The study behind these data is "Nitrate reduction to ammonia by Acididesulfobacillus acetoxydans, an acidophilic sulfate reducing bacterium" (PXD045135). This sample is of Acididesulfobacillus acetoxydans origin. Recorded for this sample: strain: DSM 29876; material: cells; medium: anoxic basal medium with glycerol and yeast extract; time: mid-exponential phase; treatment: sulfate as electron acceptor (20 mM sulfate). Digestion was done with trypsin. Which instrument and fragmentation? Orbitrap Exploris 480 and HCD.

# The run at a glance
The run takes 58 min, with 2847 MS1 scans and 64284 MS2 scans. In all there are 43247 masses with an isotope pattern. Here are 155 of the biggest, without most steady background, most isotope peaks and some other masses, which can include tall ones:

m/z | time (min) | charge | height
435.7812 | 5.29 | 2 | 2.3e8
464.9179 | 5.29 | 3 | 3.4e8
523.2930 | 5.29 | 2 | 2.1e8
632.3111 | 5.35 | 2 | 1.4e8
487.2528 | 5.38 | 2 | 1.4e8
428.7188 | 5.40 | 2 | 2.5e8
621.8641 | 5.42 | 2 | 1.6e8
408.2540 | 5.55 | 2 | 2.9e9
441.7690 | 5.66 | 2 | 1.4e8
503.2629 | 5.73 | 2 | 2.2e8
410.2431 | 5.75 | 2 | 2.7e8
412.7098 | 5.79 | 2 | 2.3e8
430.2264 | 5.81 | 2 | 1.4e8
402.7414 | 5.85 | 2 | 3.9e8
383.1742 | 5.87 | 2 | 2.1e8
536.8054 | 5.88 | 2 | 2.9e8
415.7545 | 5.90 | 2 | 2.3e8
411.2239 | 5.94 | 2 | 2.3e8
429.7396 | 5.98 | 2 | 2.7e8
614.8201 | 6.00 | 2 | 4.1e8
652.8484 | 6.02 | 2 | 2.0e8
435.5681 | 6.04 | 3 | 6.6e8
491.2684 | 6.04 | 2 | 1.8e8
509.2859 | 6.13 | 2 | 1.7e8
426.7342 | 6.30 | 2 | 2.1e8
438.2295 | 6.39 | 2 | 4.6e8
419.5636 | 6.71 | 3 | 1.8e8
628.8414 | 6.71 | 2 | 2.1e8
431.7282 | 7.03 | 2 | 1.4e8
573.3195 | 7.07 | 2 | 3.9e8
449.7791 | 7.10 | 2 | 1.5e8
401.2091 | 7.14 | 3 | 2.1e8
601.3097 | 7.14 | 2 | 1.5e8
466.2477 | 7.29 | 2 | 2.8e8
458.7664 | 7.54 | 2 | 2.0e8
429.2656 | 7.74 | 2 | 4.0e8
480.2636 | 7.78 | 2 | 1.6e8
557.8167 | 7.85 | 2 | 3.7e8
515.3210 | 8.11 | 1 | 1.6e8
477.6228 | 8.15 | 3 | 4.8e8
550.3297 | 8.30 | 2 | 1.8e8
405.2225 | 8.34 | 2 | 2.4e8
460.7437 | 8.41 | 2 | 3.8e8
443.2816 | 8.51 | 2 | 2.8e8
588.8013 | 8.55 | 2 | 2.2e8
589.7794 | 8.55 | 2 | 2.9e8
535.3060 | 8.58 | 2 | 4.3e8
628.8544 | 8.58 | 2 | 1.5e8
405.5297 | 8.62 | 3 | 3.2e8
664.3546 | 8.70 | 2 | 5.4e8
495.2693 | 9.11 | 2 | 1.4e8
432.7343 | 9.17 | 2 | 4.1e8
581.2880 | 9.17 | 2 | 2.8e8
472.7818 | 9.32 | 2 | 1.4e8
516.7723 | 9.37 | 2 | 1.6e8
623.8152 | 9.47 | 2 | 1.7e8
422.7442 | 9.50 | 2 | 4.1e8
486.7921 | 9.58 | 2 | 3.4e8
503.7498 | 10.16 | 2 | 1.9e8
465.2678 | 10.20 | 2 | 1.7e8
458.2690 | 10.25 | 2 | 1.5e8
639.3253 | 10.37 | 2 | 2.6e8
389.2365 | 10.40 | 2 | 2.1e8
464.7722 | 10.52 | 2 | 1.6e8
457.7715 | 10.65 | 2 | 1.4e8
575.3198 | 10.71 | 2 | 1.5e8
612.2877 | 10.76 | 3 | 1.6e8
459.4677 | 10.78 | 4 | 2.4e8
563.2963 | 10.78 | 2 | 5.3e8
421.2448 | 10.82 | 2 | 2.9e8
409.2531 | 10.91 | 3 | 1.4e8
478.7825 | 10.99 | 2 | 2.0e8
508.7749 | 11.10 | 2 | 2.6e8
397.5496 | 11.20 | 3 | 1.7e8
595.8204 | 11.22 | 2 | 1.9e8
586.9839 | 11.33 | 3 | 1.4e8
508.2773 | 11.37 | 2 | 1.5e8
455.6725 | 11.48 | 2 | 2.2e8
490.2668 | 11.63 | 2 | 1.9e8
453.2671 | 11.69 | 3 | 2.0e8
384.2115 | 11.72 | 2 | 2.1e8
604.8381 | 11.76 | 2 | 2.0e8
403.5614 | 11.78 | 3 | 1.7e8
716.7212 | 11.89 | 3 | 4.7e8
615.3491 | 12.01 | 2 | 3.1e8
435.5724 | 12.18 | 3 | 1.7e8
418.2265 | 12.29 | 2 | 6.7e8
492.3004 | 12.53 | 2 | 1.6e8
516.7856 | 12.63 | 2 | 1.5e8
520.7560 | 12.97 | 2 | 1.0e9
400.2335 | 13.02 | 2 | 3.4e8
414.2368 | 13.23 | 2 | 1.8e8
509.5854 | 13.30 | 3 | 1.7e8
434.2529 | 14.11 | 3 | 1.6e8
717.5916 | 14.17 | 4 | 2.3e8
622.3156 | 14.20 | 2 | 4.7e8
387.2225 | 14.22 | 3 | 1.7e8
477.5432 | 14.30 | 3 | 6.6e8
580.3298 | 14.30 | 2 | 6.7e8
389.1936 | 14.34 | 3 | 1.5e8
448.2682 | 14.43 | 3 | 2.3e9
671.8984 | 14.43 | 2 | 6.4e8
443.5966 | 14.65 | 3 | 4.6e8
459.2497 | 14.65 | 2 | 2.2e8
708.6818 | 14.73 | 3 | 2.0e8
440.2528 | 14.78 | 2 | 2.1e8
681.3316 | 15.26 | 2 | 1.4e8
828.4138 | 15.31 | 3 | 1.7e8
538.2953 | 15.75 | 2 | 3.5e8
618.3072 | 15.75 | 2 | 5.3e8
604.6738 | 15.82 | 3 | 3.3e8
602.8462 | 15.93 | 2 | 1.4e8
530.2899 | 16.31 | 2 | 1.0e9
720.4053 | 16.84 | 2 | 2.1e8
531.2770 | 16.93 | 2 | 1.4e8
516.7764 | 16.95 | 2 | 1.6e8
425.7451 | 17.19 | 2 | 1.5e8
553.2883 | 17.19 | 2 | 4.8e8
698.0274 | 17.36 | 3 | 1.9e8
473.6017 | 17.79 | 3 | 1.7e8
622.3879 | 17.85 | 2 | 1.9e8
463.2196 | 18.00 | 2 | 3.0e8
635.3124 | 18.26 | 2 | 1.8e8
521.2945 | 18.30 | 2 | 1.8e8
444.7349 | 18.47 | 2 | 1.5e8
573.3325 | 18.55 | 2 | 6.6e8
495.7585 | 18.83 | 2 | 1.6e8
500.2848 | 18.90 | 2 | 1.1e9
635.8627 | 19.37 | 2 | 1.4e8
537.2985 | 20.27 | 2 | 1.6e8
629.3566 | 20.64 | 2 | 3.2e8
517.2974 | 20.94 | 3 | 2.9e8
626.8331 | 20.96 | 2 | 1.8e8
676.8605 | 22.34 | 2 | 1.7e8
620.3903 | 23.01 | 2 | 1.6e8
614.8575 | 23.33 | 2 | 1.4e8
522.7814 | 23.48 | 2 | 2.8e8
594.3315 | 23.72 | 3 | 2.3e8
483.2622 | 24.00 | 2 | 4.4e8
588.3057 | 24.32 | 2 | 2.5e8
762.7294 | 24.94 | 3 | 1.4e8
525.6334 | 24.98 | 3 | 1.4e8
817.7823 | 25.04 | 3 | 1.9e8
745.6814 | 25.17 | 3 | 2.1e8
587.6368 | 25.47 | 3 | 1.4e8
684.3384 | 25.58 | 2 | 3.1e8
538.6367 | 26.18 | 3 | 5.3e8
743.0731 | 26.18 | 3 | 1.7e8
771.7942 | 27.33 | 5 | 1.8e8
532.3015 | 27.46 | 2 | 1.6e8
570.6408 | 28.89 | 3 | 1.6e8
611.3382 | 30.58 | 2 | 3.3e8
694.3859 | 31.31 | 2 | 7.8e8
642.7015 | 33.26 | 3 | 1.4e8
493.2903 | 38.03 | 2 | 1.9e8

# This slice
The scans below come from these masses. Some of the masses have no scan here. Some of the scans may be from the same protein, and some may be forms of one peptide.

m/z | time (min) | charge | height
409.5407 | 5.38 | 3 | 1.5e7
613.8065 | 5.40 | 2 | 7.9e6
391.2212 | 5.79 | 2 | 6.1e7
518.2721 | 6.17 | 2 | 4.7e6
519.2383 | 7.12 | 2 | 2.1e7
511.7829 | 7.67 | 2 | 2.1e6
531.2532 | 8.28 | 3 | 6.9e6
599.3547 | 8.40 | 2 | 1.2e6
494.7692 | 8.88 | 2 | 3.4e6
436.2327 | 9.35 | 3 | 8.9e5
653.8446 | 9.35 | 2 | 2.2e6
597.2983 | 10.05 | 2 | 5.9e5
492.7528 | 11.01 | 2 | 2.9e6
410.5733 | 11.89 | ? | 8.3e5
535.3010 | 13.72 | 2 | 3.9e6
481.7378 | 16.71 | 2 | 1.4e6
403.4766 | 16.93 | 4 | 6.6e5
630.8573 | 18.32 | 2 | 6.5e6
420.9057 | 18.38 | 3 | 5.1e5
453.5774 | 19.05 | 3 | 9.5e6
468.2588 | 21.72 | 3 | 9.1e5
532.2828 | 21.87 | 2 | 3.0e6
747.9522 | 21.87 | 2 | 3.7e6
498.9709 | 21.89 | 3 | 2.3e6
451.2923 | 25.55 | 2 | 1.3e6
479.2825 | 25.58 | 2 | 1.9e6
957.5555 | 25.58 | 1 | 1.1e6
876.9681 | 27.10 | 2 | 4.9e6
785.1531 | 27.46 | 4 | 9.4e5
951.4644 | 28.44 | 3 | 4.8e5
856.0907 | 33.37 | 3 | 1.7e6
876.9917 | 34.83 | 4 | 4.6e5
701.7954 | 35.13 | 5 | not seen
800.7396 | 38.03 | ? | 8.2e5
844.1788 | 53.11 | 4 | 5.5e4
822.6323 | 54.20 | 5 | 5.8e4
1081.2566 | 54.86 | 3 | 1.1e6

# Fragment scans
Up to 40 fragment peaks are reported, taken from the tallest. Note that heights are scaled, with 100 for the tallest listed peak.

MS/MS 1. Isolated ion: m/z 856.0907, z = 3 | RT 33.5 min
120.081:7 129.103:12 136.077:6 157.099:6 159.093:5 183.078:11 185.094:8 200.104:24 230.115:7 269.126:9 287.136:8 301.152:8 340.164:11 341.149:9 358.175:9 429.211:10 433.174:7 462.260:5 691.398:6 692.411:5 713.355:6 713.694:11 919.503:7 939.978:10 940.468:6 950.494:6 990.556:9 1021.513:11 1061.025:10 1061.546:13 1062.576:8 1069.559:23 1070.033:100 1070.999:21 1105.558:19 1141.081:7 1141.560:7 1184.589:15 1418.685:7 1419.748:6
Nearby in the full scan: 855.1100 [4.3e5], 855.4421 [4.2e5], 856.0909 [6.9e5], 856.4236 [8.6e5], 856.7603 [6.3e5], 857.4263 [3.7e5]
Fragment annotation:
| m/z | ion |
|---|---|
| 129.10 | y1-H2O+ |
| 136.08 | imm. Y |
| 159.09 | imm. W |
| 183.08 | b2-NH3+ |
| 200.10 | b2+ |
| 230.12 | SAA internal |
| 269.13 | b3-H2O+ |
| 287.14 | b3+ |
| 340.16 | b4-H2O+ |
| 341.15 | b4-NH3+ |
| 358.18 | b4+ |
| 429.21 | b5+ |
| 433.17 | PYGD internal |
| 462.26 | y4+ |
| 691.40 | y6+ |
| 919.50 | y8+ |
| 990.56 | y9+ |
| 1061.03 | y20-NH3++ |
Likeliest peptide: AQSAAPYGDSSLGNWAAEVTKDTVK
Certainty: highly likely
Not ruled out: none close
Protein: Bacterial capsule synthesis protein PGA_cap YfkN (DEACI_0585, A0A8S0WNU7)

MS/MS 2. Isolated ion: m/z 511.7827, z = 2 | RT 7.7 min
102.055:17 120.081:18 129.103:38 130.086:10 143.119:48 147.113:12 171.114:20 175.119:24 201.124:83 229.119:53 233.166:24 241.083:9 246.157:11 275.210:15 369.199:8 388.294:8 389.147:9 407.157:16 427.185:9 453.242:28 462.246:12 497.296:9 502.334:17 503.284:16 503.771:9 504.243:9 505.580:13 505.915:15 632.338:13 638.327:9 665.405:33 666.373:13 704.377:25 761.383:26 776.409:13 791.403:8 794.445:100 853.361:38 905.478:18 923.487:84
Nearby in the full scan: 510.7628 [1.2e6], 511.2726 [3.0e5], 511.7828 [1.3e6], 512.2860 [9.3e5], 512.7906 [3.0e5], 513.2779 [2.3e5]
Fragment annotation:
| m/z | ion |
|---|---|
| 102.06 | imm. E |
| 129.10 | y1-H2O+ |
| 130.09 | y1-NH3+ |
| 147.11 | y1+ |
| 201.12 | a2+ |
| 229.12 | b2+ |
| 275.21 | y2+ |
| 388.29 | y3+ |
| 389.15 | EYN-H2O internal |
| 407.16 | EYN internal |
| 453.24 | y7-H2O++ |
| 462.25 | y7++ |
| 502.33 | y4+ |
| 665.41 | y5+ |
| 794.45 | y6+ |
| 905.48 | y7-H2O+ |
| 923.49 | y7+ |
Likeliest peptide: VEEYNLKK
Certainty: almost certain
Not ruled out: none close
Protein: Isocitrate dehydrogenase [NADP] (DEACI_0879, A0A8S0XVD0)

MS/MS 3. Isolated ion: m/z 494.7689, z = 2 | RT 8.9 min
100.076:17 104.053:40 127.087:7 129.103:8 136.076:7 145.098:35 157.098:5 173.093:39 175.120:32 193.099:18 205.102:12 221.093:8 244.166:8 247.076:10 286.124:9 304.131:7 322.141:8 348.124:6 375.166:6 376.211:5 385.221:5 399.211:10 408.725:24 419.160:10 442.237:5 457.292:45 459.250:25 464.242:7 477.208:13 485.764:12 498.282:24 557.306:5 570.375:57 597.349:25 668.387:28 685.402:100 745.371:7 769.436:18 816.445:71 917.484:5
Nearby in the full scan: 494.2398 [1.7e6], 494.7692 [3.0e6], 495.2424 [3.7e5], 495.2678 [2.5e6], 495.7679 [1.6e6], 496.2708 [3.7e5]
Fragment annotation:
| m/z | ion |
|---|---|
| 104.05 | imm. M |
| 129.10 | y1-H2O+ |
| 145.10 | a2+ |
| 173.09 | b2+ |
| 244.17 | y2+ |
| 247.08 | MD internal |
| 286.12 | b3-H2O+ |
| 304.13 | b3+ |
| 348.12 | TMD internal |
| 408.73 | y7++ |
| 419.16 | b4+ |
| 457.29 | y4+ |
| 459.25 | y8++ |
| 485.76 | precursor-H2O++ |
| 570.38 | y5+ |
| 685.40 | y6+ |
| 745.37 | b7+ |
| 816.45 | y7+ |
| 917.48 | y8+ |
Likeliest peptide: ATMDLGRPK
Certainty: almost certain
Not ruled out: none close
Protein: Bifunctional protein PyrR (pyrR, A0A8S0X6W9)

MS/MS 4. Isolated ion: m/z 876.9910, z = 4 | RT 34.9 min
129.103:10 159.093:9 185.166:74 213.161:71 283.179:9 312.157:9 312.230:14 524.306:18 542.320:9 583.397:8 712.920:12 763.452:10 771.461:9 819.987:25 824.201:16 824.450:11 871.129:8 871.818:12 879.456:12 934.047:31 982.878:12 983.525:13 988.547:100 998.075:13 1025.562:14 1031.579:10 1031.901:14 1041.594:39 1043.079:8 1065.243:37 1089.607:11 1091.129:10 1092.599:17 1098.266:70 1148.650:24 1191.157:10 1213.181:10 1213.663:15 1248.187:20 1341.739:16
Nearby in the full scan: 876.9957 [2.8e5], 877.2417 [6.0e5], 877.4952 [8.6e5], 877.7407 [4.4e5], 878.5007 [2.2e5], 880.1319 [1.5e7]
Fragment annotation:
| m/z | ion |
|---|---|
| 159.09 | imm. W |
| 185.17 | a2+ |
| 213.16 | b2+ |
| 283.18 | PGK internal |
| 312.23 | b3+ |
| 524.31 | b5-H2O+ |
| 542.32 | b5+ |
| 583.40 | y5+ |
| 712.92 | y13++ |
| 763.45 | y14++ |
| 819.99 | y15++ |
| 934.05 | y17++ |
| 988.55 | y27+++ |
| 998.08 | y18++ |
| 1041.59 | y19++ |
| 1065.24 | y29+++ |
| 1091.13 | y20++ |
| 1098.27 | y30+++ |
| 1148.65 | y21++ |
| 1248.19 | y23++ |
Likeliest peptide: VIVTEPGKWAQDVSQIDLTVSRDAKGQPVLVR
Certainty: highly likely
Not ruled out: none close
Protein: Bacterial capsule synthesis protein PGA_cap YfkN (DEACI_0585, A0A8S0WNU7)

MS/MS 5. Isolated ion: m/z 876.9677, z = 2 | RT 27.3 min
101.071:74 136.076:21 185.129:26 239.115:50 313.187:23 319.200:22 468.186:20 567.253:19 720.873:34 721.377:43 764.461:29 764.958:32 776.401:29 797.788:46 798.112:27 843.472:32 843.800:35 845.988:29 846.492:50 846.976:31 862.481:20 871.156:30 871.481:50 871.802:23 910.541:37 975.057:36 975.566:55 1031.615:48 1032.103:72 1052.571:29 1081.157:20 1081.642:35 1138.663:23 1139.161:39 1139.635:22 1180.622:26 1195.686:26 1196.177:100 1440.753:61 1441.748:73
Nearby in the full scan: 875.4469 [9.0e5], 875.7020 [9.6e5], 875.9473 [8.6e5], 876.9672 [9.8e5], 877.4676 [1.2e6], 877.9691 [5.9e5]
Fragment annotation:
| m/z | ion |
|---|---|
| 101.07 | imm. Q |
| 136.08 | imm. Y |
| 185.13 | b2+ |
| 313.19 | b3+ |
| 319.20 | y3+ |
| 720.87 | y13++ |
| 721.38 | y13++ iso1 |
| 776.40 | y14-NH3++ |
| 1052.57 | y10+ |
| 1180.62 | y11+ |
| 1440.75 | y13+ |
| 1441.75 | y13+ iso1 |
Likeliest peptide: LAQPYQDATLAYVATK
Certainty: highly likely
Not ruled out: none close
Protein: Bacterial capsule synthesis protein PGA_cap YfkN (DEACI_0585, A0A8S0WNU7)

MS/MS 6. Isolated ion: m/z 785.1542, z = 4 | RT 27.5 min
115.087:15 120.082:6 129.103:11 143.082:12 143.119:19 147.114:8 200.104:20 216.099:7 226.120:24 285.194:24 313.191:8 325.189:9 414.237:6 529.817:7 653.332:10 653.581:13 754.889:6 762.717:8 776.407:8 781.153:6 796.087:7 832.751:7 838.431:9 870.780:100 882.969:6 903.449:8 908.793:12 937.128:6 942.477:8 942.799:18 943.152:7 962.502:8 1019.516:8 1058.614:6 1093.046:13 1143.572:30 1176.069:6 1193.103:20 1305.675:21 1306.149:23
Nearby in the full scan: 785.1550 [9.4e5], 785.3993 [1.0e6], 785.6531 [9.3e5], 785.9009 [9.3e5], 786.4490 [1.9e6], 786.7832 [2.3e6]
Fragment annotation:
| m/z | ion |
|---|---|
| 115.09 | a2+ |
| 120.08 | imm. F |
| 129.10 | y1-H2O+ |
| 143.08 | b2+ |
| 147.11 | y1+ |
| 200.10 | b3+ |
| 216.10 | TN internal |
| 226.12 | PQ internal |
| 285.19 | a4+ |
| 313.19 | b4+ |
| 325.19 | PQV internal |
| 414.24 | b5+ |
| 529.82 | y9++ |
| 754.89 | y13++ |
| 762.72 | y20+++ |
| 838.43 | y22+++ |
| 870.78 | y23+++ |
| 882.97 | y15++ |
| 908.79 | y24+++ |
| 942.48 | y25+++ |
| 1019.52 | y18++ |
| 1058.61 | y9+ |
| 1093.05 | y19++ |
| 1143.57 | y20++ |
| 1193.10 | y21++ |
| 1305.68 | y23++ |
Likeliest peptide: AAGITNPQVTFDSAKQYGDDGQVRNLMIK
Certainty: almost certain
Not ruled out: none close
Protein: Bacterial capsule synthesis protein PGA_cap YfkN (DEACI_0585, A0A8S0WNU7)

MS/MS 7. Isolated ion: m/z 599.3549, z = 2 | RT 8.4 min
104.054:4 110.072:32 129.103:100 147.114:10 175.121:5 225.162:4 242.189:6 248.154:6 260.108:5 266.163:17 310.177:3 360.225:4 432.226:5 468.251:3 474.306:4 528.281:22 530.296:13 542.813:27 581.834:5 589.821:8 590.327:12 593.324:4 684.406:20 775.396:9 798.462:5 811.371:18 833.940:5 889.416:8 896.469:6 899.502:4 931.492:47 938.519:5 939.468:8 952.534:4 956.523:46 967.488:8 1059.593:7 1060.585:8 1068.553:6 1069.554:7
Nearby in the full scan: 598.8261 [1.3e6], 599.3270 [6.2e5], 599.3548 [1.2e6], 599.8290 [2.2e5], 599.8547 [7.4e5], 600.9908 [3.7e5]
Fragment annotation:
| m/z | ion |
|---|---|
| 129.10 | y1-H2O+ |
| 147.11 | y1+ |
| 225.16 | b2-NH3+ |
| 242.19 | b2+ |
| 360.23 | y3+ |
| 468.25 | b9-NH3++ |
| 542.81 | y10++ |
| 684.41 | y6+ |
| 798.46 | y7+ |
| 899.50 | y8+ |
| 938.52 | y9-H2O+ |
| 952.53 | b9+ |
| 956.52 | y9+ |
Likeliest peptide: LKGTNPNINVK
Certainty: almost certain
Not ruled out: none close
Protein: YbbR protein (DEACI_1003, A0A8S0X3T2)
Further peaks fit a co-eluting peptide: HKGVTLEGREA/2 at m/z 598.83, with b2+ 266.16, y4+ 432.23, y7+ 775.40, y9+ 931.49, y10+ 1059.59

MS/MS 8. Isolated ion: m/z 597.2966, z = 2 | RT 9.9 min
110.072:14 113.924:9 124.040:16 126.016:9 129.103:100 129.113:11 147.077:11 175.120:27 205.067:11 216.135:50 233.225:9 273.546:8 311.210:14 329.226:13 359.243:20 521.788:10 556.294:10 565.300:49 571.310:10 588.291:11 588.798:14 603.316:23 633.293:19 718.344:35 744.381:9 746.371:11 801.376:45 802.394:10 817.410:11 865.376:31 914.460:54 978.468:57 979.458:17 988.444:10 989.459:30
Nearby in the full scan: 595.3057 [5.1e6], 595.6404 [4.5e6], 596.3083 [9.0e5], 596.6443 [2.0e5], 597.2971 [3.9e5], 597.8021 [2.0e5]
Fragment annotation:
| m/z | ion |
|---|---|
| 129.11 | imm. R |
| 175.12 | y1+ |
| 216.14 | b2+ |
| 311.21 | b3-H2O+ |
| 329.23 | b3+ |
| 359.24 | y3+ |
| 565.30 | precursor-CH4SO++ |
| 588.29 | precursor-H2O++ |
| 588.80 | precursor-H2O++ iso1 |
| 603.32 | y5+ |
| 718.34 | y6+ |
| 801.38 | y7-CH4SO+ |
| 865.38 | y7+ |
| 914.46 | y8-CH4SO+ |
| 978.47 | y8+ |
Likeliest peptide: SKLM(+15.99)DEDALR
Certainty: almost certain
Not ruled out: none close
Protein: Bifunctional protein PyrR (pyrR, A0A8S0X6W9)

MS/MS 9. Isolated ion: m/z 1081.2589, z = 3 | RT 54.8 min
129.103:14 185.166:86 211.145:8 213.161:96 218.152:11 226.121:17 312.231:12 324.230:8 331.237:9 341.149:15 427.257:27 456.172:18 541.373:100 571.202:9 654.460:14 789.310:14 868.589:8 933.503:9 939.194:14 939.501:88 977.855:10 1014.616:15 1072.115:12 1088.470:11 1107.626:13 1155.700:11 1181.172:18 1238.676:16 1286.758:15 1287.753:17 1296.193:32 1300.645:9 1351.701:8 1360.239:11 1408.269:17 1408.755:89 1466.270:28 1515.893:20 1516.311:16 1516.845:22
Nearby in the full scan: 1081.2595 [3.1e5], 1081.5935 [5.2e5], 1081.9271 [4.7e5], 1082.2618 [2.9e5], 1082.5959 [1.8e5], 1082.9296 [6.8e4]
Fragment annotation:
| m/z | ion |
|---|---|
| 129.10 | y1-H2O+ |
| 185.17 | a2+ |
| 211.15 | IP internal |
| 213.16 | b2+ |
| 218.15 | y2+ |
| 226.12 | PQ internal |
| 312.23 | b3+ |
| 324.23 | LIP internal |
| 331.24 | y3+ |
| 341.15 | DPQ internal |
| 427.26 | b4+ |
| 541.37 | y5+ |
| 654.46 | y6+ |
| 868.59 | y8+ |
| 1155.70 | y11+ |
| 1286.76 | y12+ |
| 1287.75 | y12+ iso1 |
| 1408.27 | y26++ |
| 1515.89 | y14+ |
Likeliest peptide: LVVDPQDDFADGEILVTKMTDATLIPLIAK
Certainty: highly likely
Not ruled out: none close
Protein: Pyruvate kinase (DEACI_2592, A0A8S0WZE6)

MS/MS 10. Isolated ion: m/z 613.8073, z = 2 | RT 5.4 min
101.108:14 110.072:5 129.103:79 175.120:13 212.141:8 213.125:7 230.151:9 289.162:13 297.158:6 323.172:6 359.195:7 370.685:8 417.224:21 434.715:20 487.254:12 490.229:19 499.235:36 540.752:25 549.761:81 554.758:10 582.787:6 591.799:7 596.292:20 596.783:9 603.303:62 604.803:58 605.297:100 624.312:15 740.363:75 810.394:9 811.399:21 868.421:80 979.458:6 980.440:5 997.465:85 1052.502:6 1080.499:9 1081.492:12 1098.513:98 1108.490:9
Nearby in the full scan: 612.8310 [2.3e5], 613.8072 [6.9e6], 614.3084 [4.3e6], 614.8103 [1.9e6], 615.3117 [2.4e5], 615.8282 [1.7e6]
Fragment annotation:
| m/z | ion |
|---|---|
| 101.11 | a1+ |
| 110.07 | imm. H |
| 175.12 | y1+ |
| 212.14 | b2-H2O+ |
| 213.13 | b2-NH3+ |
| 230.15 | b2+ |
| 289.16 | y2+ |
| 359.20 | b3+ |
| 370.69 | y5++ |
| 417.22 | y3+ |
| 434.72 | y7++ |
| 487.25 | b5+ |
| 490.23 | y8-H2O++ |
| 499.24 | y8++ |
| 540.75 | y9-H2O++ |
| 549.76 | y9++ |
| 603.30 | y4+ |
| 604.80 | precursor-H2O++ |
| 605.30 | precursor-NH3++ |
| 624.31 | b6+ |
| 740.36 | y5+ |
| 810.39 | b7+ |
| 811.40 | y6+ |
| 868.42 | y7+ |
| 979.46 | y8-H2O+ |
| 980.44 | y8-NH3+ |
| 997.47 | y8+ |
| 1052.50 | b9+ |
| 1080.50 | y9-H2O+ |
| 1081.49 | y9-NH3+ |
| 1098.51 | y9+ |
Likeliest peptide: KTEGAHWQNR
Certainty: almost certain
Not ruled out: none close
Protein: Pyruvate kinase (DEACI_2592, A0A8S0WZE6)

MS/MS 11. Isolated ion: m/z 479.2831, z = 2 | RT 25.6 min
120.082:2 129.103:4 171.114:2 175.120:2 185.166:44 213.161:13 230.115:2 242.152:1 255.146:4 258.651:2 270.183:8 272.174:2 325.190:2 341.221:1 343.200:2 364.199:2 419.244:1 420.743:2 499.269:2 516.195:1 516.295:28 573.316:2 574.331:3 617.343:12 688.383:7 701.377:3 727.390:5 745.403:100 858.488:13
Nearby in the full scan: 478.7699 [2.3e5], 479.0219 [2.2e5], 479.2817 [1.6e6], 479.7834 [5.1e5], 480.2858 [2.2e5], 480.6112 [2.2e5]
Fragment annotation:
| m/z | ion |
|---|---|
| 120.08 | imm. F |
| 171.11 | LG internal |
| 175.12 | y1+ |
| 185.17 | a2+ |
| 213.16 | b2+ |
| 230.12 | GAT internal |
| 242.15 | LGA internal |
| 255.15 | y2-NH3+ |
| 258.65 | y4++ |
| 270.18 | b3+ |
| 272.17 | y2+ |
| 341.22 | b4+ |
| 343.20 | LGAT internal |
| 364.20 | y7-H2O++ |
| 419.24 | y3+ |
| 420.74 | y8-H2O++ |
| 499.27 | y4-NH3+ |
| 516.30 | y4+ |
| 617.34 | y5+ |
| 688.38 | y6+ |
| 727.39 | y7-H2O+ |
| 745.40 | y7+ |
| 858.49 | y8+ |
Likeliest peptide: VLGATPFPR
Certainty: almost certain
Not ruled out: none close
Protein: Pyruvate kinase (DEACI_2592, A0A8S0WZE6)

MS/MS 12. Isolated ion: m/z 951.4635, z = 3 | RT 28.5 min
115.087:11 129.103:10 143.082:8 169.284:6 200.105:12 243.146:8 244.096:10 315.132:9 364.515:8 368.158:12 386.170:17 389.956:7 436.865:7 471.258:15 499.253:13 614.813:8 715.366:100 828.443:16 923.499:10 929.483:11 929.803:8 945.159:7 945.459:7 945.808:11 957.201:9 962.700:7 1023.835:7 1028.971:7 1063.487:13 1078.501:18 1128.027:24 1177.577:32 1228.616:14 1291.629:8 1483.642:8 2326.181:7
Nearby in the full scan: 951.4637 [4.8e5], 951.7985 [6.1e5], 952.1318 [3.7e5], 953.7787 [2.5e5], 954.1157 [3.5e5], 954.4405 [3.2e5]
Fragment annotation:
| m/z | ion |
|---|---|
| 115.09 | a2+ |
| 129.10 | y1-H2O+ |
| 143.08 | b2+ |
| 200.11 | b3+ |
| 244.10 | EN internal |
| 315.13 | AGAD internal |
| 368.16 | b5-H2O+ |
| 386.17 | b5+ |
| 471.26 | y4-H2O+ |
| 499.25 | b6+ |
| 614.81 | y11++ |
| 715.37 | y6+ |
| 828.44 | y7+ |
| 945.46 | precursor-H2O+++ |
| 1028.97 | y19++ |
| 1078.50 | y20++ |
| 1128.03 | y21++ |
| 1177.58 | y22++ |
| 1228.62 | y11+ |
| 1291.63 | y24++ |
Likeliest peptide: AAGADIVVVAMHSGEESPSDTIPENEVK
Certainty: highly likely
Not ruled out: none close
Protein: Bacterial capsule synthesis protein PGA_cap YfkN (DEACI_0585, A0A8S0WNU7)

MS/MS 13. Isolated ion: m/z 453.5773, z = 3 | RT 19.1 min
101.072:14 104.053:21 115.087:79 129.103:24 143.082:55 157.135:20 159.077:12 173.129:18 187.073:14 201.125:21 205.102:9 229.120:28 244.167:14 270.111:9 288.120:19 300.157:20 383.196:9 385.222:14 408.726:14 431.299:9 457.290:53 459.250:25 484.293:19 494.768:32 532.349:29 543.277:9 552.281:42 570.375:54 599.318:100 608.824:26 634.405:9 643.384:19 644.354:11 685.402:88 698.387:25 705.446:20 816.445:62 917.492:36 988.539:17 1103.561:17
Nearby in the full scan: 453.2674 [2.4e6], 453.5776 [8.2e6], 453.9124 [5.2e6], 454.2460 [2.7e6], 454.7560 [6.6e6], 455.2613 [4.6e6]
Against scan 3, this peptide measures about 370.19 Da heavier. The peaks in common include scan 3's y2+, y4+, y5+, y6+, y7+, y7++, y8+ and y8++. Shifted by that mass: scan 3's b2+ to 543.28 (b6+ here).
Fragment annotation:
| m/z | ion |
|---|---|
| 104.05 | imm. M |
| 115.09 | a2+ |
| 129.10 | y1-H2O+ |
| 143.08 | b2+ |
| 159.08 | DA-CO internal |
| 187.07 | DA internal |
| 201.13 | LD-CO internal |
| 229.12 | LD internal |
| 244.17 | y2+ |
| 270.11 | DAT-H2O internal |
| 288.12 | DAT internal |
| 300.16 | ALD internal |
| 408.73 | y7++ |
| 457.29 | y4+ |
| 459.25 | y8++ |
| 494.77 | y9++ |
| 543.28 | b6+ |
| 552.28 | y10++ |
| 570.38 | y5+ |
| 608.82 | y11++ |
| 685.40 | y6+ |
| 816.45 | y7+ |
| 917.49 | y8+ |
| 1103.56 | y10+ |
Likeliest peptide: AALDATMDLGRPK
Certainty: almost certain
Not ruled out: none close
Protein: Bifunctional protein PyrR (pyrR, A0A8S0X6W9)
Further peaks fit a co-eluting peptide: RIDVDVQTGKVK/3 at m/z 453.27, with b3+ 385.22, y4+ 431.30, b4+ 484.29, y5+ 532.35, b5+ 599.32, b6+ 698.39

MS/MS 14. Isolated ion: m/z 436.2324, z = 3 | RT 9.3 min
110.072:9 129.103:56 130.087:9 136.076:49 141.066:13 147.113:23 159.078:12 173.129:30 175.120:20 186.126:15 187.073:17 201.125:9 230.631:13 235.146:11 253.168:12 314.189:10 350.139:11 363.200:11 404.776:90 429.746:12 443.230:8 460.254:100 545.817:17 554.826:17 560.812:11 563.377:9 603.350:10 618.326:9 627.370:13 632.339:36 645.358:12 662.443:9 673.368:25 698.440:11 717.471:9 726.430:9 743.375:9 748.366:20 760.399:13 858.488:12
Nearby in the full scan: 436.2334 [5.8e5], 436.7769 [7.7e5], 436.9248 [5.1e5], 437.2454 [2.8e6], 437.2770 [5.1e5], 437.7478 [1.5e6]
Fragment annotation:
| m/z | ion |
|---|---|
| 136.08 | imm. Y |
| 159.08 | a2+ |
| 175.12 | y1+ |
| 186.13 | GK internal |
| 187.07 | b2+ |
| 230.63 | y4++ |
| 350.14 | b3+ |
| 363.20 | y3+ |
| 429.75 | y8++ |
| 443.23 | y4-NH3+ |
| 460.25 | y4+ |
| 560.81 | y10++ |
| 618.33 | y11++ |
| 673.37 | y6+ |
| 748.37 | b7+ |
| 858.49 | y8+ |
Likeliest peptide: ADYVGKNVPTSR
Certainty: almost certain
Not ruled out: none close
Protein: Bifunctional protein PyrR (pyrR, A0A8S0X6W9)

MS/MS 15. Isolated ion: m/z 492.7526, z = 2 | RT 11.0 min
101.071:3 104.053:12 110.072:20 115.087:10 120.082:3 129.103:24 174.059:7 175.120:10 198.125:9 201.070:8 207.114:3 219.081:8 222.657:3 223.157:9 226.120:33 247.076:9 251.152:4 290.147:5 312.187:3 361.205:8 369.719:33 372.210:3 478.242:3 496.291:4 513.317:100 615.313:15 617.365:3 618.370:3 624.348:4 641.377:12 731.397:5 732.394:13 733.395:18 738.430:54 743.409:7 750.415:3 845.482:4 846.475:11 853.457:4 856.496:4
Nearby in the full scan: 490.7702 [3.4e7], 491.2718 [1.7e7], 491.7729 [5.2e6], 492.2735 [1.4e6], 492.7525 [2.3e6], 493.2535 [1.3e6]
Fragment annotation:
| m/z | ion |
|---|---|
| 101.07 | imm. Q |
| 104.05 | imm. M |
| 175.12 | y1+ |
| 198.13 | PQ-CO internal |
| 219.08 | a2+ |
| 226.12 | PQ internal |
| 247.08 | b2+ |
| 361.21 | y6-NH3++ |
| 369.72 | y6++ |
| 496.29 | y4-NH3+ |
| 513.32 | y4+ |
| 624.35 | y5-NH3+ |
| 641.38 | y5+ |
| 738.43 | y6+ |
| 853.46 | y7+ |
Likeliest peptide: MDPQPQIR
Certainty: almost certain
Not ruled out: none close
Protein: YbbR protein (DEACI_1003, A0A8S0X3T2)

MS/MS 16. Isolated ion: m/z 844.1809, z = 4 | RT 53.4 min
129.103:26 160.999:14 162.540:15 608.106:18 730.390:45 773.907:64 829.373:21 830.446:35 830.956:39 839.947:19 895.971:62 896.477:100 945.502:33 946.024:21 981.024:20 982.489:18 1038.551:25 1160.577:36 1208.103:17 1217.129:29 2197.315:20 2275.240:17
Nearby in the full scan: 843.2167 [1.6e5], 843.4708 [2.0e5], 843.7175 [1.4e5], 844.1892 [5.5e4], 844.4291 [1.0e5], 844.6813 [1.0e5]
Fragment annotation:
| m/z | ion |
|---|---|
| 730.39 | y14++ |
| 773.91 | y15++ |
| 829.37 | b9+ |
| 830.45 | y16++ |
| 895.97 | y17++ |
| 896.48 | y17++ iso1 |
| 945.50 | y18++ |
| 981.02 | y19++ |
| 1208.10 | y24-NH3++ |
Likeliest peptide: AEASDVANAILDGADAVMLSGETAAGRFPVEAVR
Certainty: about even
Not ruled out: none close
Protein: Pyruvate kinase (DEACI_2592, A0A8S0WZE6), if the peptide is right

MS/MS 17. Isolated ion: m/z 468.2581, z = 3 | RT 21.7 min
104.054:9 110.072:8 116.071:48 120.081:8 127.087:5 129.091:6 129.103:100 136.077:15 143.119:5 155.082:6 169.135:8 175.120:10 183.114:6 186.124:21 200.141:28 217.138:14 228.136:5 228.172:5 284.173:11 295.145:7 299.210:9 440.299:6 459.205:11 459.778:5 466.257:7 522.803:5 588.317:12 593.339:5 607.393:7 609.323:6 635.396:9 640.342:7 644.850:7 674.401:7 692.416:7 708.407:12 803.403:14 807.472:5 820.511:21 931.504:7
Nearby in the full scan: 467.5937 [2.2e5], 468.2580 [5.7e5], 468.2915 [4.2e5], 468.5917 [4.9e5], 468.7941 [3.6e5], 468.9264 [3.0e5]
Fragment annotation:
| m/z | ion |
|---|---|
| 104.05 | imm. M |
| 110.07 | imm. H |
| 129.10 | y1-H2O+ |
| 136.08 | imm. Y |
| 200.14 | a2+ |
| 228.14 | b2+ |
| 284.17 | y2+ |
| 466.26 | y7++ |
| 522.80 | y8++ |
| 588.32 | y9++ |
| 640.34 | y5+ |
| 803.40 | y6+ |
| 931.50 | y7+ |
Likeliest peptide: NLMIKYIQDHK
Certainty: almost certain
Not ruled out: none close
Protein: Bacterial capsule synthesis protein PGA_cap YfkN (DEACI_0585, A0A8S0WNU7)
Further peaks fit a co-eluting peptide: KVFFLGKP/2 at m/z 468.29, with y1+ 116.07, b2+ 228.17, b5+ 635.40, b6+ 692.42, y6+ 708.41, b7+ 820.51

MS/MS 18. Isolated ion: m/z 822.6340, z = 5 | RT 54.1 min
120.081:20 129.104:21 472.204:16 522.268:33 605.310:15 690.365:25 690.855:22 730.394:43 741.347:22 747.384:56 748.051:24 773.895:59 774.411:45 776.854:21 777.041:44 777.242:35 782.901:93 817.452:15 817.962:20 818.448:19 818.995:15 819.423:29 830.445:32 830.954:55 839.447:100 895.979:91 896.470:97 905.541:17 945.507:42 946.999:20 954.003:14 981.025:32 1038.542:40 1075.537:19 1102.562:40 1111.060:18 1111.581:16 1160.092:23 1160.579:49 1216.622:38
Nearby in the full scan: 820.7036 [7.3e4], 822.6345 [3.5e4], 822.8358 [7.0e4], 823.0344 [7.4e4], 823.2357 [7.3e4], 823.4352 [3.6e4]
Fragment annotation:
| m/z | ion |
|---|---|
| 120.08 | imm. F |
| 522.27 | b15+++ |
| 605.31 | b11++ |
| 690.37 | b13++ |
| 730.39 | y14++ |
| 747.38 | b14++ |
| 773.90 | y15++ |
| 782.90 | b15++ |
| 817.45 | y7+ |
| 830.45 | y16++ |
| 839.45 | b16++ |
| 895.98 | b17++ |
| 945.51 | y18++ |
| 981.03 | y19++ |
| 1038.54 | y20++ |
| 1102.56 | y22++ |
| 1160.09 | b23++ |
| 1216.62 | y24++ |
Likeliest peptide: QPRPTRAEASDVANAILDGADAVMLSGETAAGRFPVEAVR
Certainty: highly likely
Not ruled out: none close
Protein: Pyruvate kinase (DEACI_2592, A0A8S0WZE6)

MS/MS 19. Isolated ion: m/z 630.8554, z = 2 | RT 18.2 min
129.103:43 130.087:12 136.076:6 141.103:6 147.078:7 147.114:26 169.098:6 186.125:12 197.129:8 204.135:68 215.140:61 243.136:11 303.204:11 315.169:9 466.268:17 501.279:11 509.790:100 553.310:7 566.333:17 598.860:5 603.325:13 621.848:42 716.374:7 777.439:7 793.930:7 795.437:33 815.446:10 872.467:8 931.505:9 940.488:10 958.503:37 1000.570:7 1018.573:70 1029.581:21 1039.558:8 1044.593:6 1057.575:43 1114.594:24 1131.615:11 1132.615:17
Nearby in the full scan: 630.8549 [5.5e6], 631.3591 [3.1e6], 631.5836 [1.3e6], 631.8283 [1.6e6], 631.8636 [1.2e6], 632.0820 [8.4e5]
Fragment annotation:
| m/z | ion |
|---|---|
| 129.10 | y1-H2O+ |
| 130.09 | y1-NH3+ |
| 136.08 | imm. Y |
| 147.11 | y1+ |
| 186.13 | y2-H2O+ |
| 204.14 | y2+ |
| 215.14 | a2+ |
| 243.14 | b2+ |
| 303.20 | y3+ |
| 466.27 | y4+ |
| 501.28 | y9-NH3++ |
| 509.79 | y9++ |
| 553.31 | PIRAD internal |
| 566.33 | y10++ |
| 621.85 | precursor-H2O++ |
| 716.37 | PIRADY internal |
| 795.44 | b7+ |
| 940.49 | b8-H2O+ |
| 958.50 | b8+ |
| 1000.57 | y9-H2O+ |
| 1018.57 | y9+ |
| 1029.58 | a9+ |
| 1039.56 | b9-H2O+ |
| 1057.58 | b9+ |
| 1114.59 | b10+ |
Likeliest peptide: ELPIRADYVGK
Certainty: almost certain
Not ruled out: none close
Protein: Bifunctional protein PyrR (pyrR, A0A8S0X6W9)

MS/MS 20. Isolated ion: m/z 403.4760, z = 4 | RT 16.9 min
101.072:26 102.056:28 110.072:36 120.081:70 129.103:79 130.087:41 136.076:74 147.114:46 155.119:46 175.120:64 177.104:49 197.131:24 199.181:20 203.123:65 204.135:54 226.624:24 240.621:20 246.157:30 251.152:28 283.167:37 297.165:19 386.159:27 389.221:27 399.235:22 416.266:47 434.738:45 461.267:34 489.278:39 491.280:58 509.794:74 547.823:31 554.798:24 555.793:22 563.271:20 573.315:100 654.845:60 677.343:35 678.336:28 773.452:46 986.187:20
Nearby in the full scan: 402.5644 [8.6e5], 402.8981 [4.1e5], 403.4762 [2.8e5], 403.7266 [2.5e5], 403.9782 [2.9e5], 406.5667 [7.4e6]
Relative to scan 19, this peptide measures about 350.18 Da heavier. Recurring here: that scan's y1+, y2+ and y9++.
Fragment annotation:
| m/z | ion |
|---|---|
| 102.06 | imm. E |
| 110.07 | imm. H |
| 129.10 | y1-H2O+ |
| 130.09 | y1-NH3+ |
| 136.08 | imm. Y |
| 147.11 | y1+ |
| 204.14 | y2+ |
| 240.62 | b4++ |
| 297.17 | b5++ |
| 389.22 | y13++++ |
| 399.24 | REL internal |
| 461.27 | y8++ |
| 509.79 | y9++ |
| 573.32 | b10++ |
| 654.85 | b11++ |
Likeliest peptide: GHRELPIRADYVGK
Certainty: almost certain
Not ruled out: none close
Protein: Bifunctional protein PyrR (pyrR, A0A8S0X6W9)

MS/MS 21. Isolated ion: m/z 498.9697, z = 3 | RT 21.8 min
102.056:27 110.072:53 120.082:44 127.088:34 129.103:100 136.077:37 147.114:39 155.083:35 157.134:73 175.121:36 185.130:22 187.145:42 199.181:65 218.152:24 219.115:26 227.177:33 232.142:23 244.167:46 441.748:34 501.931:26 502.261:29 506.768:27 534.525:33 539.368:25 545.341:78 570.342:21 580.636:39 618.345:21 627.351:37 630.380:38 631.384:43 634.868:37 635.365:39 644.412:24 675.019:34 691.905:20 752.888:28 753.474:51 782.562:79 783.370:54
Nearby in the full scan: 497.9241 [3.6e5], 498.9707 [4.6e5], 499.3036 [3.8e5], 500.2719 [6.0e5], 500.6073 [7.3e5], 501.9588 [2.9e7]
Fragment annotation:
| m/z | ion |
|---|---|
| 102.06 | imm. E |
| 129.10 | y1-H2O+ |
| 147.11 | y1+ |
| 199.18 | a2+ |
| 218.15 | y2+ |
| 227.18 | b2+ |
| 630.38 | b12-H2O++ |
| 634.87 | y12++ |
| 635.37 | y12++ iso1 |
| 782.56 | y7+ |
Likeliest peptide: ILEDNGAPIKIIAK
Certainty: highly likely
Not ruled out: none close
Protein: Pyruvate kinase (DEACI_2592, A0A8S0WZE6)

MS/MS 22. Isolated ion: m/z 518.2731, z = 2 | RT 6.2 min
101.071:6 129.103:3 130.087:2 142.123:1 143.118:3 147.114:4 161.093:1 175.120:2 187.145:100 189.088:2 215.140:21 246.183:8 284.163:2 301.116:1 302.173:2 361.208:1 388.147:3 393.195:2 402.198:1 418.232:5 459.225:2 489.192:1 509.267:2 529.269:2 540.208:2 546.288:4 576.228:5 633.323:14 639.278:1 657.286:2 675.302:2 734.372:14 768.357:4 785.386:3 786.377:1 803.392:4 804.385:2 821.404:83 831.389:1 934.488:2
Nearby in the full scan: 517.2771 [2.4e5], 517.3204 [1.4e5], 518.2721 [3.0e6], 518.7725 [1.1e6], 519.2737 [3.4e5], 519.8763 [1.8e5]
Fragment annotation:
| m/z | ion |
|---|---|
| 101.07 | imm. Q |
| 129.10 | y1-H2O+ |
| 130.09 | y1-NH3+ |
| 147.11 | y1+ |
| 161.09 | ST-CO internal |
| 187.15 | a2+ |
| 189.09 | ST internal |
| 215.14 | b2+ |
| 246.18 | y2+ |
| 284.16 | b3-H2O+ |
| 301.12 | QGD internal |
| 302.17 | b3+ |
| 361.21 | y3+ |
| 388.15 | SQGD internal |
| 402.20 | y8-H2O++ |
| 418.23 | y4+ |
| 509.27 | precursor-H2O++ |
| 529.27 | y5-NH3+ |
| 546.29 | y5+ |
| 633.32 | y6+ |
| 734.37 | y7+ |
| 803.39 | y8-H2O+ |
| 804.39 | y8-NH3+ |
| 821.40 | y8+ |
| 934.49 | y9+ |
Likeliest peptide: TLSTSQGDVK
Certainty: almost certain
Not ruled out: none close
Protein: Bacterial capsule synthesis protein PGA_cap YfkN (DEACI_0585, A0A8S0WNU7)

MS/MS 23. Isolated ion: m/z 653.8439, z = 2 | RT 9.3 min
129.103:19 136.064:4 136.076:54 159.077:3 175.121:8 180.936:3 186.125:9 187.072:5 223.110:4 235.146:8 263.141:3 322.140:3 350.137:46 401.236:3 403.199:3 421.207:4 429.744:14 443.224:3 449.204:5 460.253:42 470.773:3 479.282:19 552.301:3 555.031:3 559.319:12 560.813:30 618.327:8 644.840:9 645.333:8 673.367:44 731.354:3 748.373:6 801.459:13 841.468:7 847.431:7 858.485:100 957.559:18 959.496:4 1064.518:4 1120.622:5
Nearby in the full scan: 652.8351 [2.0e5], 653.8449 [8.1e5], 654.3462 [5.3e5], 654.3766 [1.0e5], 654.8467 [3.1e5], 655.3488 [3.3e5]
Same neutral mass as scan 14, at another charge and at about the same time. Shared peaks include scan 14's b7+, y1+, y4+, y6+, y8+, y8++, y10++ and y11++.
Fragment annotation:
| m/z | ion |
|---|---|
| 136.08 | imm. Y |
| 159.08 | a2+ |
| 175.12 | y1+ |
| 186.13 | GK internal |
| 187.07 | b2+ |
| 235.15 | YV-CO internal |
| 263.14 | YV internal |
| 322.14 | a3+ |
| 350.14 | b3+ |
| 401.24 | y7++ |
| 429.74 | y8++ |
| 443.22 | y4-NH3+ |
| 449.20 | b4+ |
| 460.25 | y4+ |
| 470.77 | y9-NH3++ |
| 479.28 | y9++ |
| 552.30 | y10-NH3++ |
| 559.32 | y5+ |
| 560.81 | y10++ |
| 618.33 | y11++ |
| 644.84 | precursor-H2O++ |
| 645.33 | precursor-NH3++ |
| 673.37 | y6+ |
| 731.35 | b7-NH3+ |
| 748.37 | b7+ |
| 801.46 | y7+ |
| 841.47 | y8-NH3+ |
| 847.43 | b8+ |
| 858.49 | y8+ |
| 957.56 | y9+ |
| 1120.62 | y10+ |
Likeliest peptide: ADYVGKNVPTSR
Certainty: almost certain
Not ruled out: none close
Protein: Bifunctional protein PyrR (pyrR, A0A8S0X6W9)

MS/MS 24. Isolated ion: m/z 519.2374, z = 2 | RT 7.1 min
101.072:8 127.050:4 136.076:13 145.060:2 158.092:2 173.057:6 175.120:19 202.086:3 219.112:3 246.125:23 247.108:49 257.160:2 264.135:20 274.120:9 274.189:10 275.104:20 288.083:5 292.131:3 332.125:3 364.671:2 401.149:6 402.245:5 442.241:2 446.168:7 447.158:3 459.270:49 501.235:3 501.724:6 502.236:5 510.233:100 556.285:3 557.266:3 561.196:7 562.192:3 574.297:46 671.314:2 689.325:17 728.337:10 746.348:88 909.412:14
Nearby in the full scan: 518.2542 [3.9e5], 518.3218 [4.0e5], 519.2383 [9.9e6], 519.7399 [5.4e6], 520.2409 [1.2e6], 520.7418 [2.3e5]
Fragment annotation:
| m/z | ion |
|---|---|
| 101.07 | a1+ |
| 136.08 | imm. Y |
| 145.06 | GD-CO internal |
| 158.09 | y1-NH3+ |
| 173.06 | GD internal |
| 175.12 | y1+ |
| 257.16 | y2-NH3+ |
| 264.14 | a2+ |
| 274.12 | b2-H2O+ |
| 274.19 | y2+ |
| 275.10 | b2-NH3+ |
| 288.08 | GDD internal |
| 292.13 | b2+ |
| 332.13 | b3-NH3+ |
| 364.67 | y7-H2O++ |
| 402.25 | y3+ |
| 442.24 | y4-NH3+ |
| 446.17 | b4-H2O+ |
| 447.16 | b4-NH3+ |
| 459.27 | y4+ |
| 510.23 | precursor-H2O++ |
| 556.29 | y5-H2O+ |
| 557.27 | y5-NH3+ |
| 561.20 | b5-H2O+ |
| 574.30 | y5+ |
| 671.31 | y6-H2O+ |
| 689.33 | y6+ |
| 728.34 | y7-H2O+ |
| 746.35 | y7+ |
| 909.41 | y8+ |
Likeliest peptide: QYGDDGQVR
Certainty: almost certain
Not ruled out: none close
Protein: Bacterial capsule synthesis protein PGA_cap YfkN (DEACI_0585, A0A8S0WNU7)

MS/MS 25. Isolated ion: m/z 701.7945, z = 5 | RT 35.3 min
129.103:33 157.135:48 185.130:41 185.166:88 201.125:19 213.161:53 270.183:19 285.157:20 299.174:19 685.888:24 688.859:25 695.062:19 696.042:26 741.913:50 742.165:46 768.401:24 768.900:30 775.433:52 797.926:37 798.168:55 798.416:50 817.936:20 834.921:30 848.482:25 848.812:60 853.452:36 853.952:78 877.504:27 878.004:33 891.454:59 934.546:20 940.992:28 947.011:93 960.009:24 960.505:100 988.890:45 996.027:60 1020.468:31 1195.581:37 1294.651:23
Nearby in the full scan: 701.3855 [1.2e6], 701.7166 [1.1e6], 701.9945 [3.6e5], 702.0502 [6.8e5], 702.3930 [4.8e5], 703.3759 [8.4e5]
Fragment annotation:
| m/z | ion |
|---|---|
| 185.17 | a2+ |
| 213.16 | b2+ |
| 877.50 | y16++ |
| 878.00 | y16++ iso1 |
Likeliest peptide: VIVTEPGKWAQDVSQIDLTVSRDAKGQPVLVR
Certainty: about even
Not ruled out: none close
Protein: Bacterial capsule synthesis protein PGA_cap YfkN (DEACI_0585, A0A8S0WNU7), if the peptide is right

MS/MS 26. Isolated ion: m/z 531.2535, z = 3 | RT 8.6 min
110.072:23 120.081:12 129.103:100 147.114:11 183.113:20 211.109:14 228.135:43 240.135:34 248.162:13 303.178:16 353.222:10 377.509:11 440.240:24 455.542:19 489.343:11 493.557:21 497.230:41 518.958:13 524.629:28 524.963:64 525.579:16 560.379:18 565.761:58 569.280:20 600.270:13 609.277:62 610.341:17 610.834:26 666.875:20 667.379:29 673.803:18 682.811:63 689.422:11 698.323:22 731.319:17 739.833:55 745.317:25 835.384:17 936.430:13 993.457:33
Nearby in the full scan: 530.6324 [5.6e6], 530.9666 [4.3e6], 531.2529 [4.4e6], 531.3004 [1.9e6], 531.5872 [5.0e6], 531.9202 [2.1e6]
Fragment annotation:
| m/z | ion |
|---|---|
| 110.07 | imm. H |
| 120.08 | imm. F |
| 211.11 | b2-NH3+ |
| 228.14 | b2+ |
| 303.18 | y3+ |
| 440.24 | y4+ |
| 455.54 | y12+++ |
| 493.56 | y13+++ |
| 497.23 | y9++ |
| 525.58 | precursor-NH3+++ |
| 565.76 | y10++ |
| 569.28 | y5+ |
| 600.27 | y11-H2O++ |
| 609.28 | y11++ |
| 673.80 | b12++ |
| 682.81 | y12++ |
| 698.32 | y6+ |
| 731.32 | y13-NH3++ |
| 739.83 | y13++ |
| 835.38 | y7+ |
| 936.43 | y8+ |
| 993.46 | y9+ |
Likeliest peptide: LNFSHGTHEEHGAR
Certainty: almost certain
Not ruled out: none close
Protein: Pyruvate kinase (DEACI_2592, A0A8S0WZE6)

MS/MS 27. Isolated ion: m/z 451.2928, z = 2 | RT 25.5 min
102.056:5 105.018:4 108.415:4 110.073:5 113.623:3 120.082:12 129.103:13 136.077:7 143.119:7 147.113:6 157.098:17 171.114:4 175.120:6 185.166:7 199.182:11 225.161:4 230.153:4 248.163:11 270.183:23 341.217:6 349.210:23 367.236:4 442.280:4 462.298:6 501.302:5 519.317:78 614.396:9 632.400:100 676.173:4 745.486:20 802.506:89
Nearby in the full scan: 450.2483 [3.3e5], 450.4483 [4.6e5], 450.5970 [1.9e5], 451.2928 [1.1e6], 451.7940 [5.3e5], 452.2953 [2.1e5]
Fragment annotation:
| m/z | ion |
|---|---|
| 129.10 | a2+ |
| 143.12 | GI-CO internal |
| 147.11 | y1+ |
| 157.10 | b2+ |
| 171.11 | GI internal |
| 230.15 | y2-H2O+ |
| 248.16 | y2+ |
| 270.18 | b3+ |
| 341.22 | GILG internal |
| 349.21 | y3+ |
| 462.30 | y4+ |
| 501.30 | y5-H2O+ |
| 519.32 | y5+ |
| 614.40 | y6-H2O+ |
| 632.40 | y6+ |
| 745.49 | y7+ |
| 802.51 | y8+ |
Likeliest peptide: VGILGLTTK
Certainty: almost certain
Not ruled out: none close
Protein: Bacterial capsule synthesis protein PGA_cap YfkN (DEACI_0585, A0A8S0WNU7)

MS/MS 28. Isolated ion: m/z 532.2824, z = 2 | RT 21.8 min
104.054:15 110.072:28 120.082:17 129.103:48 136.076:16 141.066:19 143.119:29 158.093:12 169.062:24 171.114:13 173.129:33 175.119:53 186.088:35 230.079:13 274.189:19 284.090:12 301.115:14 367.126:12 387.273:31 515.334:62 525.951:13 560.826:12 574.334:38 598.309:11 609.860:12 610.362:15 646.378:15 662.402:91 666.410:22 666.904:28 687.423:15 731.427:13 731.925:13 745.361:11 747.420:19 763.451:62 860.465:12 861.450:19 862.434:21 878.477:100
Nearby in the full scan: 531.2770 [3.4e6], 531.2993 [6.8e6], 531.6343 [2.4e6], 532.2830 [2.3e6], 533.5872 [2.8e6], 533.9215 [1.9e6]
Fragment annotation:
| m/z | ion |
|---|---|
| 120.08 | imm. F |
| 158.09 | a2+ |
| 169.06 | b2-NH3+ |
| 175.12 | y1+ |
| 186.09 | b2+ |
| 230.08 | ND internal |
| 274.19 | y2+ |
| 284.09 | b3-NH3+ |
| 301.12 | b3+ |
| 387.27 | y3+ |
| 515.33 | y4+ |
| 662.40 | y5+ |
| 763.45 | y6+ |
| 860.47 | y7-H2O+ |
| 861.45 | y7-NH3+ |
| 878.48 | y7+ |
Likeliest peptide: ANDTFQLVR
Certainty: almost certain
Not ruled out: none close
Protein: Bacterial capsule synthesis protein PGA_cap YfkN (DEACI_0585, A0A8S0WNU7)

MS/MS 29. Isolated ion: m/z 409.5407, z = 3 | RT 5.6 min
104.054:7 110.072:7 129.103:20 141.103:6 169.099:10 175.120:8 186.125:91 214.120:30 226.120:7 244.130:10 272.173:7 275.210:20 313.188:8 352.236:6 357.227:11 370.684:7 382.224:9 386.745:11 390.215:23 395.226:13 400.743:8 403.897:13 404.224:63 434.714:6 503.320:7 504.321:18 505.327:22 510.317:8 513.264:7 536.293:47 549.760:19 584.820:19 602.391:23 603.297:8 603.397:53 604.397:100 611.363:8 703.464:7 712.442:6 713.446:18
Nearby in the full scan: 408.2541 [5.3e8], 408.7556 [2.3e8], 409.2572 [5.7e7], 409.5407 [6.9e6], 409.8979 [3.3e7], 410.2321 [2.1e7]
The same neutral mass as scan 10, in a different charge state and at about the same time. Recurring here: that scan's y1+, y4+, y5++, y7++ and y9++.
Fragment annotation:
| m/z | ion |
|---|---|
| 110.07 | imm. H |
| 175.12 | y1+ |
| 244.13 | b5++ |
| 370.68 | y5++ |
| 434.71 | y7++ |
| 549.76 | y9++ |
| 603.30 | y4+ |
Likeliest peptide: KTEGAHWQNR
Certainty: highly likely
Not ruled out: none close
Protein: Pyruvate kinase (DEACI_2592, A0A8S0WZE6)

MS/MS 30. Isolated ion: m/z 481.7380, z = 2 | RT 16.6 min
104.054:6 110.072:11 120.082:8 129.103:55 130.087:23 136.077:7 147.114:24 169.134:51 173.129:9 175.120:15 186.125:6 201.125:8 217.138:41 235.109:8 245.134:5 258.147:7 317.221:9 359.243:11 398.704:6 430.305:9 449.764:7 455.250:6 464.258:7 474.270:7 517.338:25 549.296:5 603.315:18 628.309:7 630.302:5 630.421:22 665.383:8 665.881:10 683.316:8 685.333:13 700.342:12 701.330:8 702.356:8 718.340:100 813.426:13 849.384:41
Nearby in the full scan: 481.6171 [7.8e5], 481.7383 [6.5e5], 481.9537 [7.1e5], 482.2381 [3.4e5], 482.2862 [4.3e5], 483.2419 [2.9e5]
Compared with scan 8, the neutral mass is about 231.12 Da lighter. Recurring here: that scan's y1+, y3+, y5+ and y6+.
Fragment annotation:
| m/z | ion |
|---|---|
| 104.05 | imm. M |
| 175.12 | y1+ |
| 217.14 | a2+ |
| 245.13 | b2+ |
| 359.24 | y3+ |
| 474.27 | y4+ |
| 603.32 | y5+ |
| 718.34 | y6+ |
| 849.38 | y7+ |
Likeliest peptide: LMDEDALR
Certainty: almost certain
Not ruled out: none close
Protein: Bifunctional protein PyrR (pyrR, A0A8S0X6W9)
Further peaks fit a co-eluting peptide: IDRENGKISLGLK/3 at m/z 481.62, with y1+ 147.11, y3+ 317.22, y4+ 430.31, y5+ 517.34, b5+ 628.31, y6+ 630.42, b6+ 685.33, b7+ 813.43

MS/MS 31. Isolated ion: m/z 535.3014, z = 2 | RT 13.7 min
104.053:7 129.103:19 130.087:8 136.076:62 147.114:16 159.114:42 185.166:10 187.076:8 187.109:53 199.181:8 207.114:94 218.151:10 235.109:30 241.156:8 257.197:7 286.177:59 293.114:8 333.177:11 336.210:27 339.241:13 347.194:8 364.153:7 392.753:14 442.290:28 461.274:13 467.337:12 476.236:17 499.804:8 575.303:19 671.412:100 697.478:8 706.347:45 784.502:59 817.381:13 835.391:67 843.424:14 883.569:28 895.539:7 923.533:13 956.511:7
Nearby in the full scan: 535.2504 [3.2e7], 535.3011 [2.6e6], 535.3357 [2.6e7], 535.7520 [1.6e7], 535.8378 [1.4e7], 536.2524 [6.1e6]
Fragment annotation:
| m/z | ion |
|---|---|
| 129.10 | y1-H2O+ |
| 130.09 | y1-NH3+ |
| 147.11 | y1+ |
| 199.18 | a2+ |
| 339.24 | y3-H2O+ |
| 843.42 | y8+ |
| 956.51 | y9+ |
Likeliest peptide: ILEDNGAPIK
Certainty: highly likely
Not ruled out: none close
Protein: Pyruvate kinase (DEACI_2592, A0A8S0WZE6)
Further peaks fit a co-eluting peptide: AYEMVEEAK/2 at m/z 535.25, with y2+ 218.15, b2+ 235.11, y3+ 347.19, b3+ 364.15, y4+ 476.24, y5+ 575.30, y6+ 706.35, y7+ 835.39

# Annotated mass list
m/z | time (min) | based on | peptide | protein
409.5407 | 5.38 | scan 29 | KTEGAHWQNR | Pyruvate kinase (A0A8S0WZE6)
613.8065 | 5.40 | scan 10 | KTEGAHWQNR | Pyruvate kinase (A0A8S0WZE6)
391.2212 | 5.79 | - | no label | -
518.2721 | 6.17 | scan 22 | TLSTSQGDVK | Bacterial capsule synthesis protein PGA_cap YfkN (A0A8S0WNU7)
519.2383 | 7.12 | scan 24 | QYGDDGQVR | Bacterial capsule synthesis protein PGA_cap YfkN (A0A8S0WNU7)
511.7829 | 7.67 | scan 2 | VEEYNLKK | Isocitrate dehydrogenase [NADP] (A0A8S0XVD0)
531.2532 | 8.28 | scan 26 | LNFSHGTHEEHGAR | Pyruvate kinase (A0A8S0WZE6)
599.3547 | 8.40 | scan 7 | LKGTNPNINVK | YbbR protein (A0A8S0X3T2)
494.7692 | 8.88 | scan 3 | ATMDLGRPK | pyrR
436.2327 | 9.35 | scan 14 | ADYVGKNVPTSR | pyrR
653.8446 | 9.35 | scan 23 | ADYVGKNVPTSR | pyrR
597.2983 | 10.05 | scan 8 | SKLM(+15.99)DEDALR | pyrR
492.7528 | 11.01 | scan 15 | MDPQPQIR | YbbR protein (A0A8S0X3T2)
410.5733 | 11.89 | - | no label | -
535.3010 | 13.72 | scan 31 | ILEDNGAPIK | Pyruvate kinase (A0A8S0WZE6)
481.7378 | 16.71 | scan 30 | LMDEDALR | pyrR
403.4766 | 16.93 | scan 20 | GHRELPIRADYVGK | pyrR
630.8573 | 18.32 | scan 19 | ELPIRADYVGK | pyrR
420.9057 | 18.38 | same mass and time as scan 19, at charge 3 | ELPIRADYVGK | pyrR
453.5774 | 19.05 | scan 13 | AALDATMDLGRPK | pyrR
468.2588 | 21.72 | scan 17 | NLMIKYIQDHK | Bacterial capsule synthesis protein PGA_cap YfkN (A0A8S0WNU7)
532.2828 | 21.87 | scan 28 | ANDTFQLVR | Bacterial capsule synthesis protein PGA_cap YfkN (A0A8S0WNU7)
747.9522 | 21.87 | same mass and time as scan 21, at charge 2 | ILEDNGAPIKIIAK | Pyruvate kinase (A0A8S0WZE6)
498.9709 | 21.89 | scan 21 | ILEDNGAPIKIIAK | Pyruvate kinase (A0A8S0WZE6)
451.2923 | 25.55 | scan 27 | VGILGLTTK | Bacterial capsule synthesis protein PGA_cap YfkN (A0A8S0WNU7)
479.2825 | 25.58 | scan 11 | VLGATPFPR | Pyruvate kinase (A0A8S0WZE6)
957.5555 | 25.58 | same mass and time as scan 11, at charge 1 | VLGATPFPR | Pyruvate kinase (A0A8S0WZE6)
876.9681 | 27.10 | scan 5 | LAQPYQDATLAYVATK | Bacterial capsule synthesis protein PGA_cap YfkN (A0A8S0WNU7)
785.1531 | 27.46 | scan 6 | AAGITNPQVTFDSAKQYGDDGQVRNLMIK | Bacterial capsule synthesis protein PGA_cap YfkN (A0A8S0WNU7)
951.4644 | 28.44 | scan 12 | AAGADIVVVAMHSGEESPSDTIPENEVK | Bacterial capsule synthesis protein PGA_cap YfkN (A0A8S0WNU7)
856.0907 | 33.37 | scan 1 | AQSAAPYGDSSLGNWAAEVTKDTVK | Bacterial capsule synthesis protein PGA_cap YfkN (A0A8S0WNU7)
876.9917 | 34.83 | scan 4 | VIVTEPGKWAQDVSQIDLTVSRDAKGQPVLVR | Bacterial capsule synthesis protein PGA_cap YfkN (A0A8S0WNU7)
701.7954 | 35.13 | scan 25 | VIVTEPGKWAQDVSQIDLTVSRDAKGQPVLVR (uncertain) | Bacterial capsule synthesis protein PGA_cap YfkN (A0A8S0WNU7), if the peptide is right
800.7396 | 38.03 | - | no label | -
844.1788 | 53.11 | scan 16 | AEASDVANAILDGADAVMLSGETAAGRFPVEAVR (uncertain) | Pyruvate kinase (A0A8S0WZE6), if the peptide is right
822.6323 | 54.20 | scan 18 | QPRPTRAEASDVANAILDGADAVMLSGETAAGRFPVEAVR | Pyruvate kinase (A0A8S0WZE6)
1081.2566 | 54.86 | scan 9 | LVVDPQDDFADGEILVTKMTDATLIPLIAK | Pyruvate kinase (A0A8S0WZE6)

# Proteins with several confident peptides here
- Scans 1, 4, 5, 6, 12, 17, 22, 24, 27 and 28: 10 peptides of Bacterial capsule synthesis protein PGA_cap YfkN (DEACI_0585, A0A8S0WNU7). These scans cover residues 363-387, 508-516, 678-696, 728-755, 789-820, 841-856 and 1022-1056 of its 1217 residues. Scan 25 may belong here too.
- Scans 3, 8, 13, 14, 19, 20, 23 and 30: 7 peptides of Bifunctional protein PyrR (pyrR, A0A8S0X6W9). These scans cover residues 7-16, 116-128 and 139-158 of its 184 residues.
- Scans 7 and 15: 2 peptides of YbbR protein (DEACI_1003, A0A8S0X3T2). These scans cover residues 67-77 and 99-106 of its 409 residues.
- Scans 9, 10, 11, 18, 21, 26, 29 and 31: 7 peptides of Pyruvate kinase (DEACI_2592, A0A8S0WZE6). These scans cover residues 33-46, 205-218, 285-324, 332-341, 392-400 and 488-517 of its 577 residues. Scan 16 may belong here too.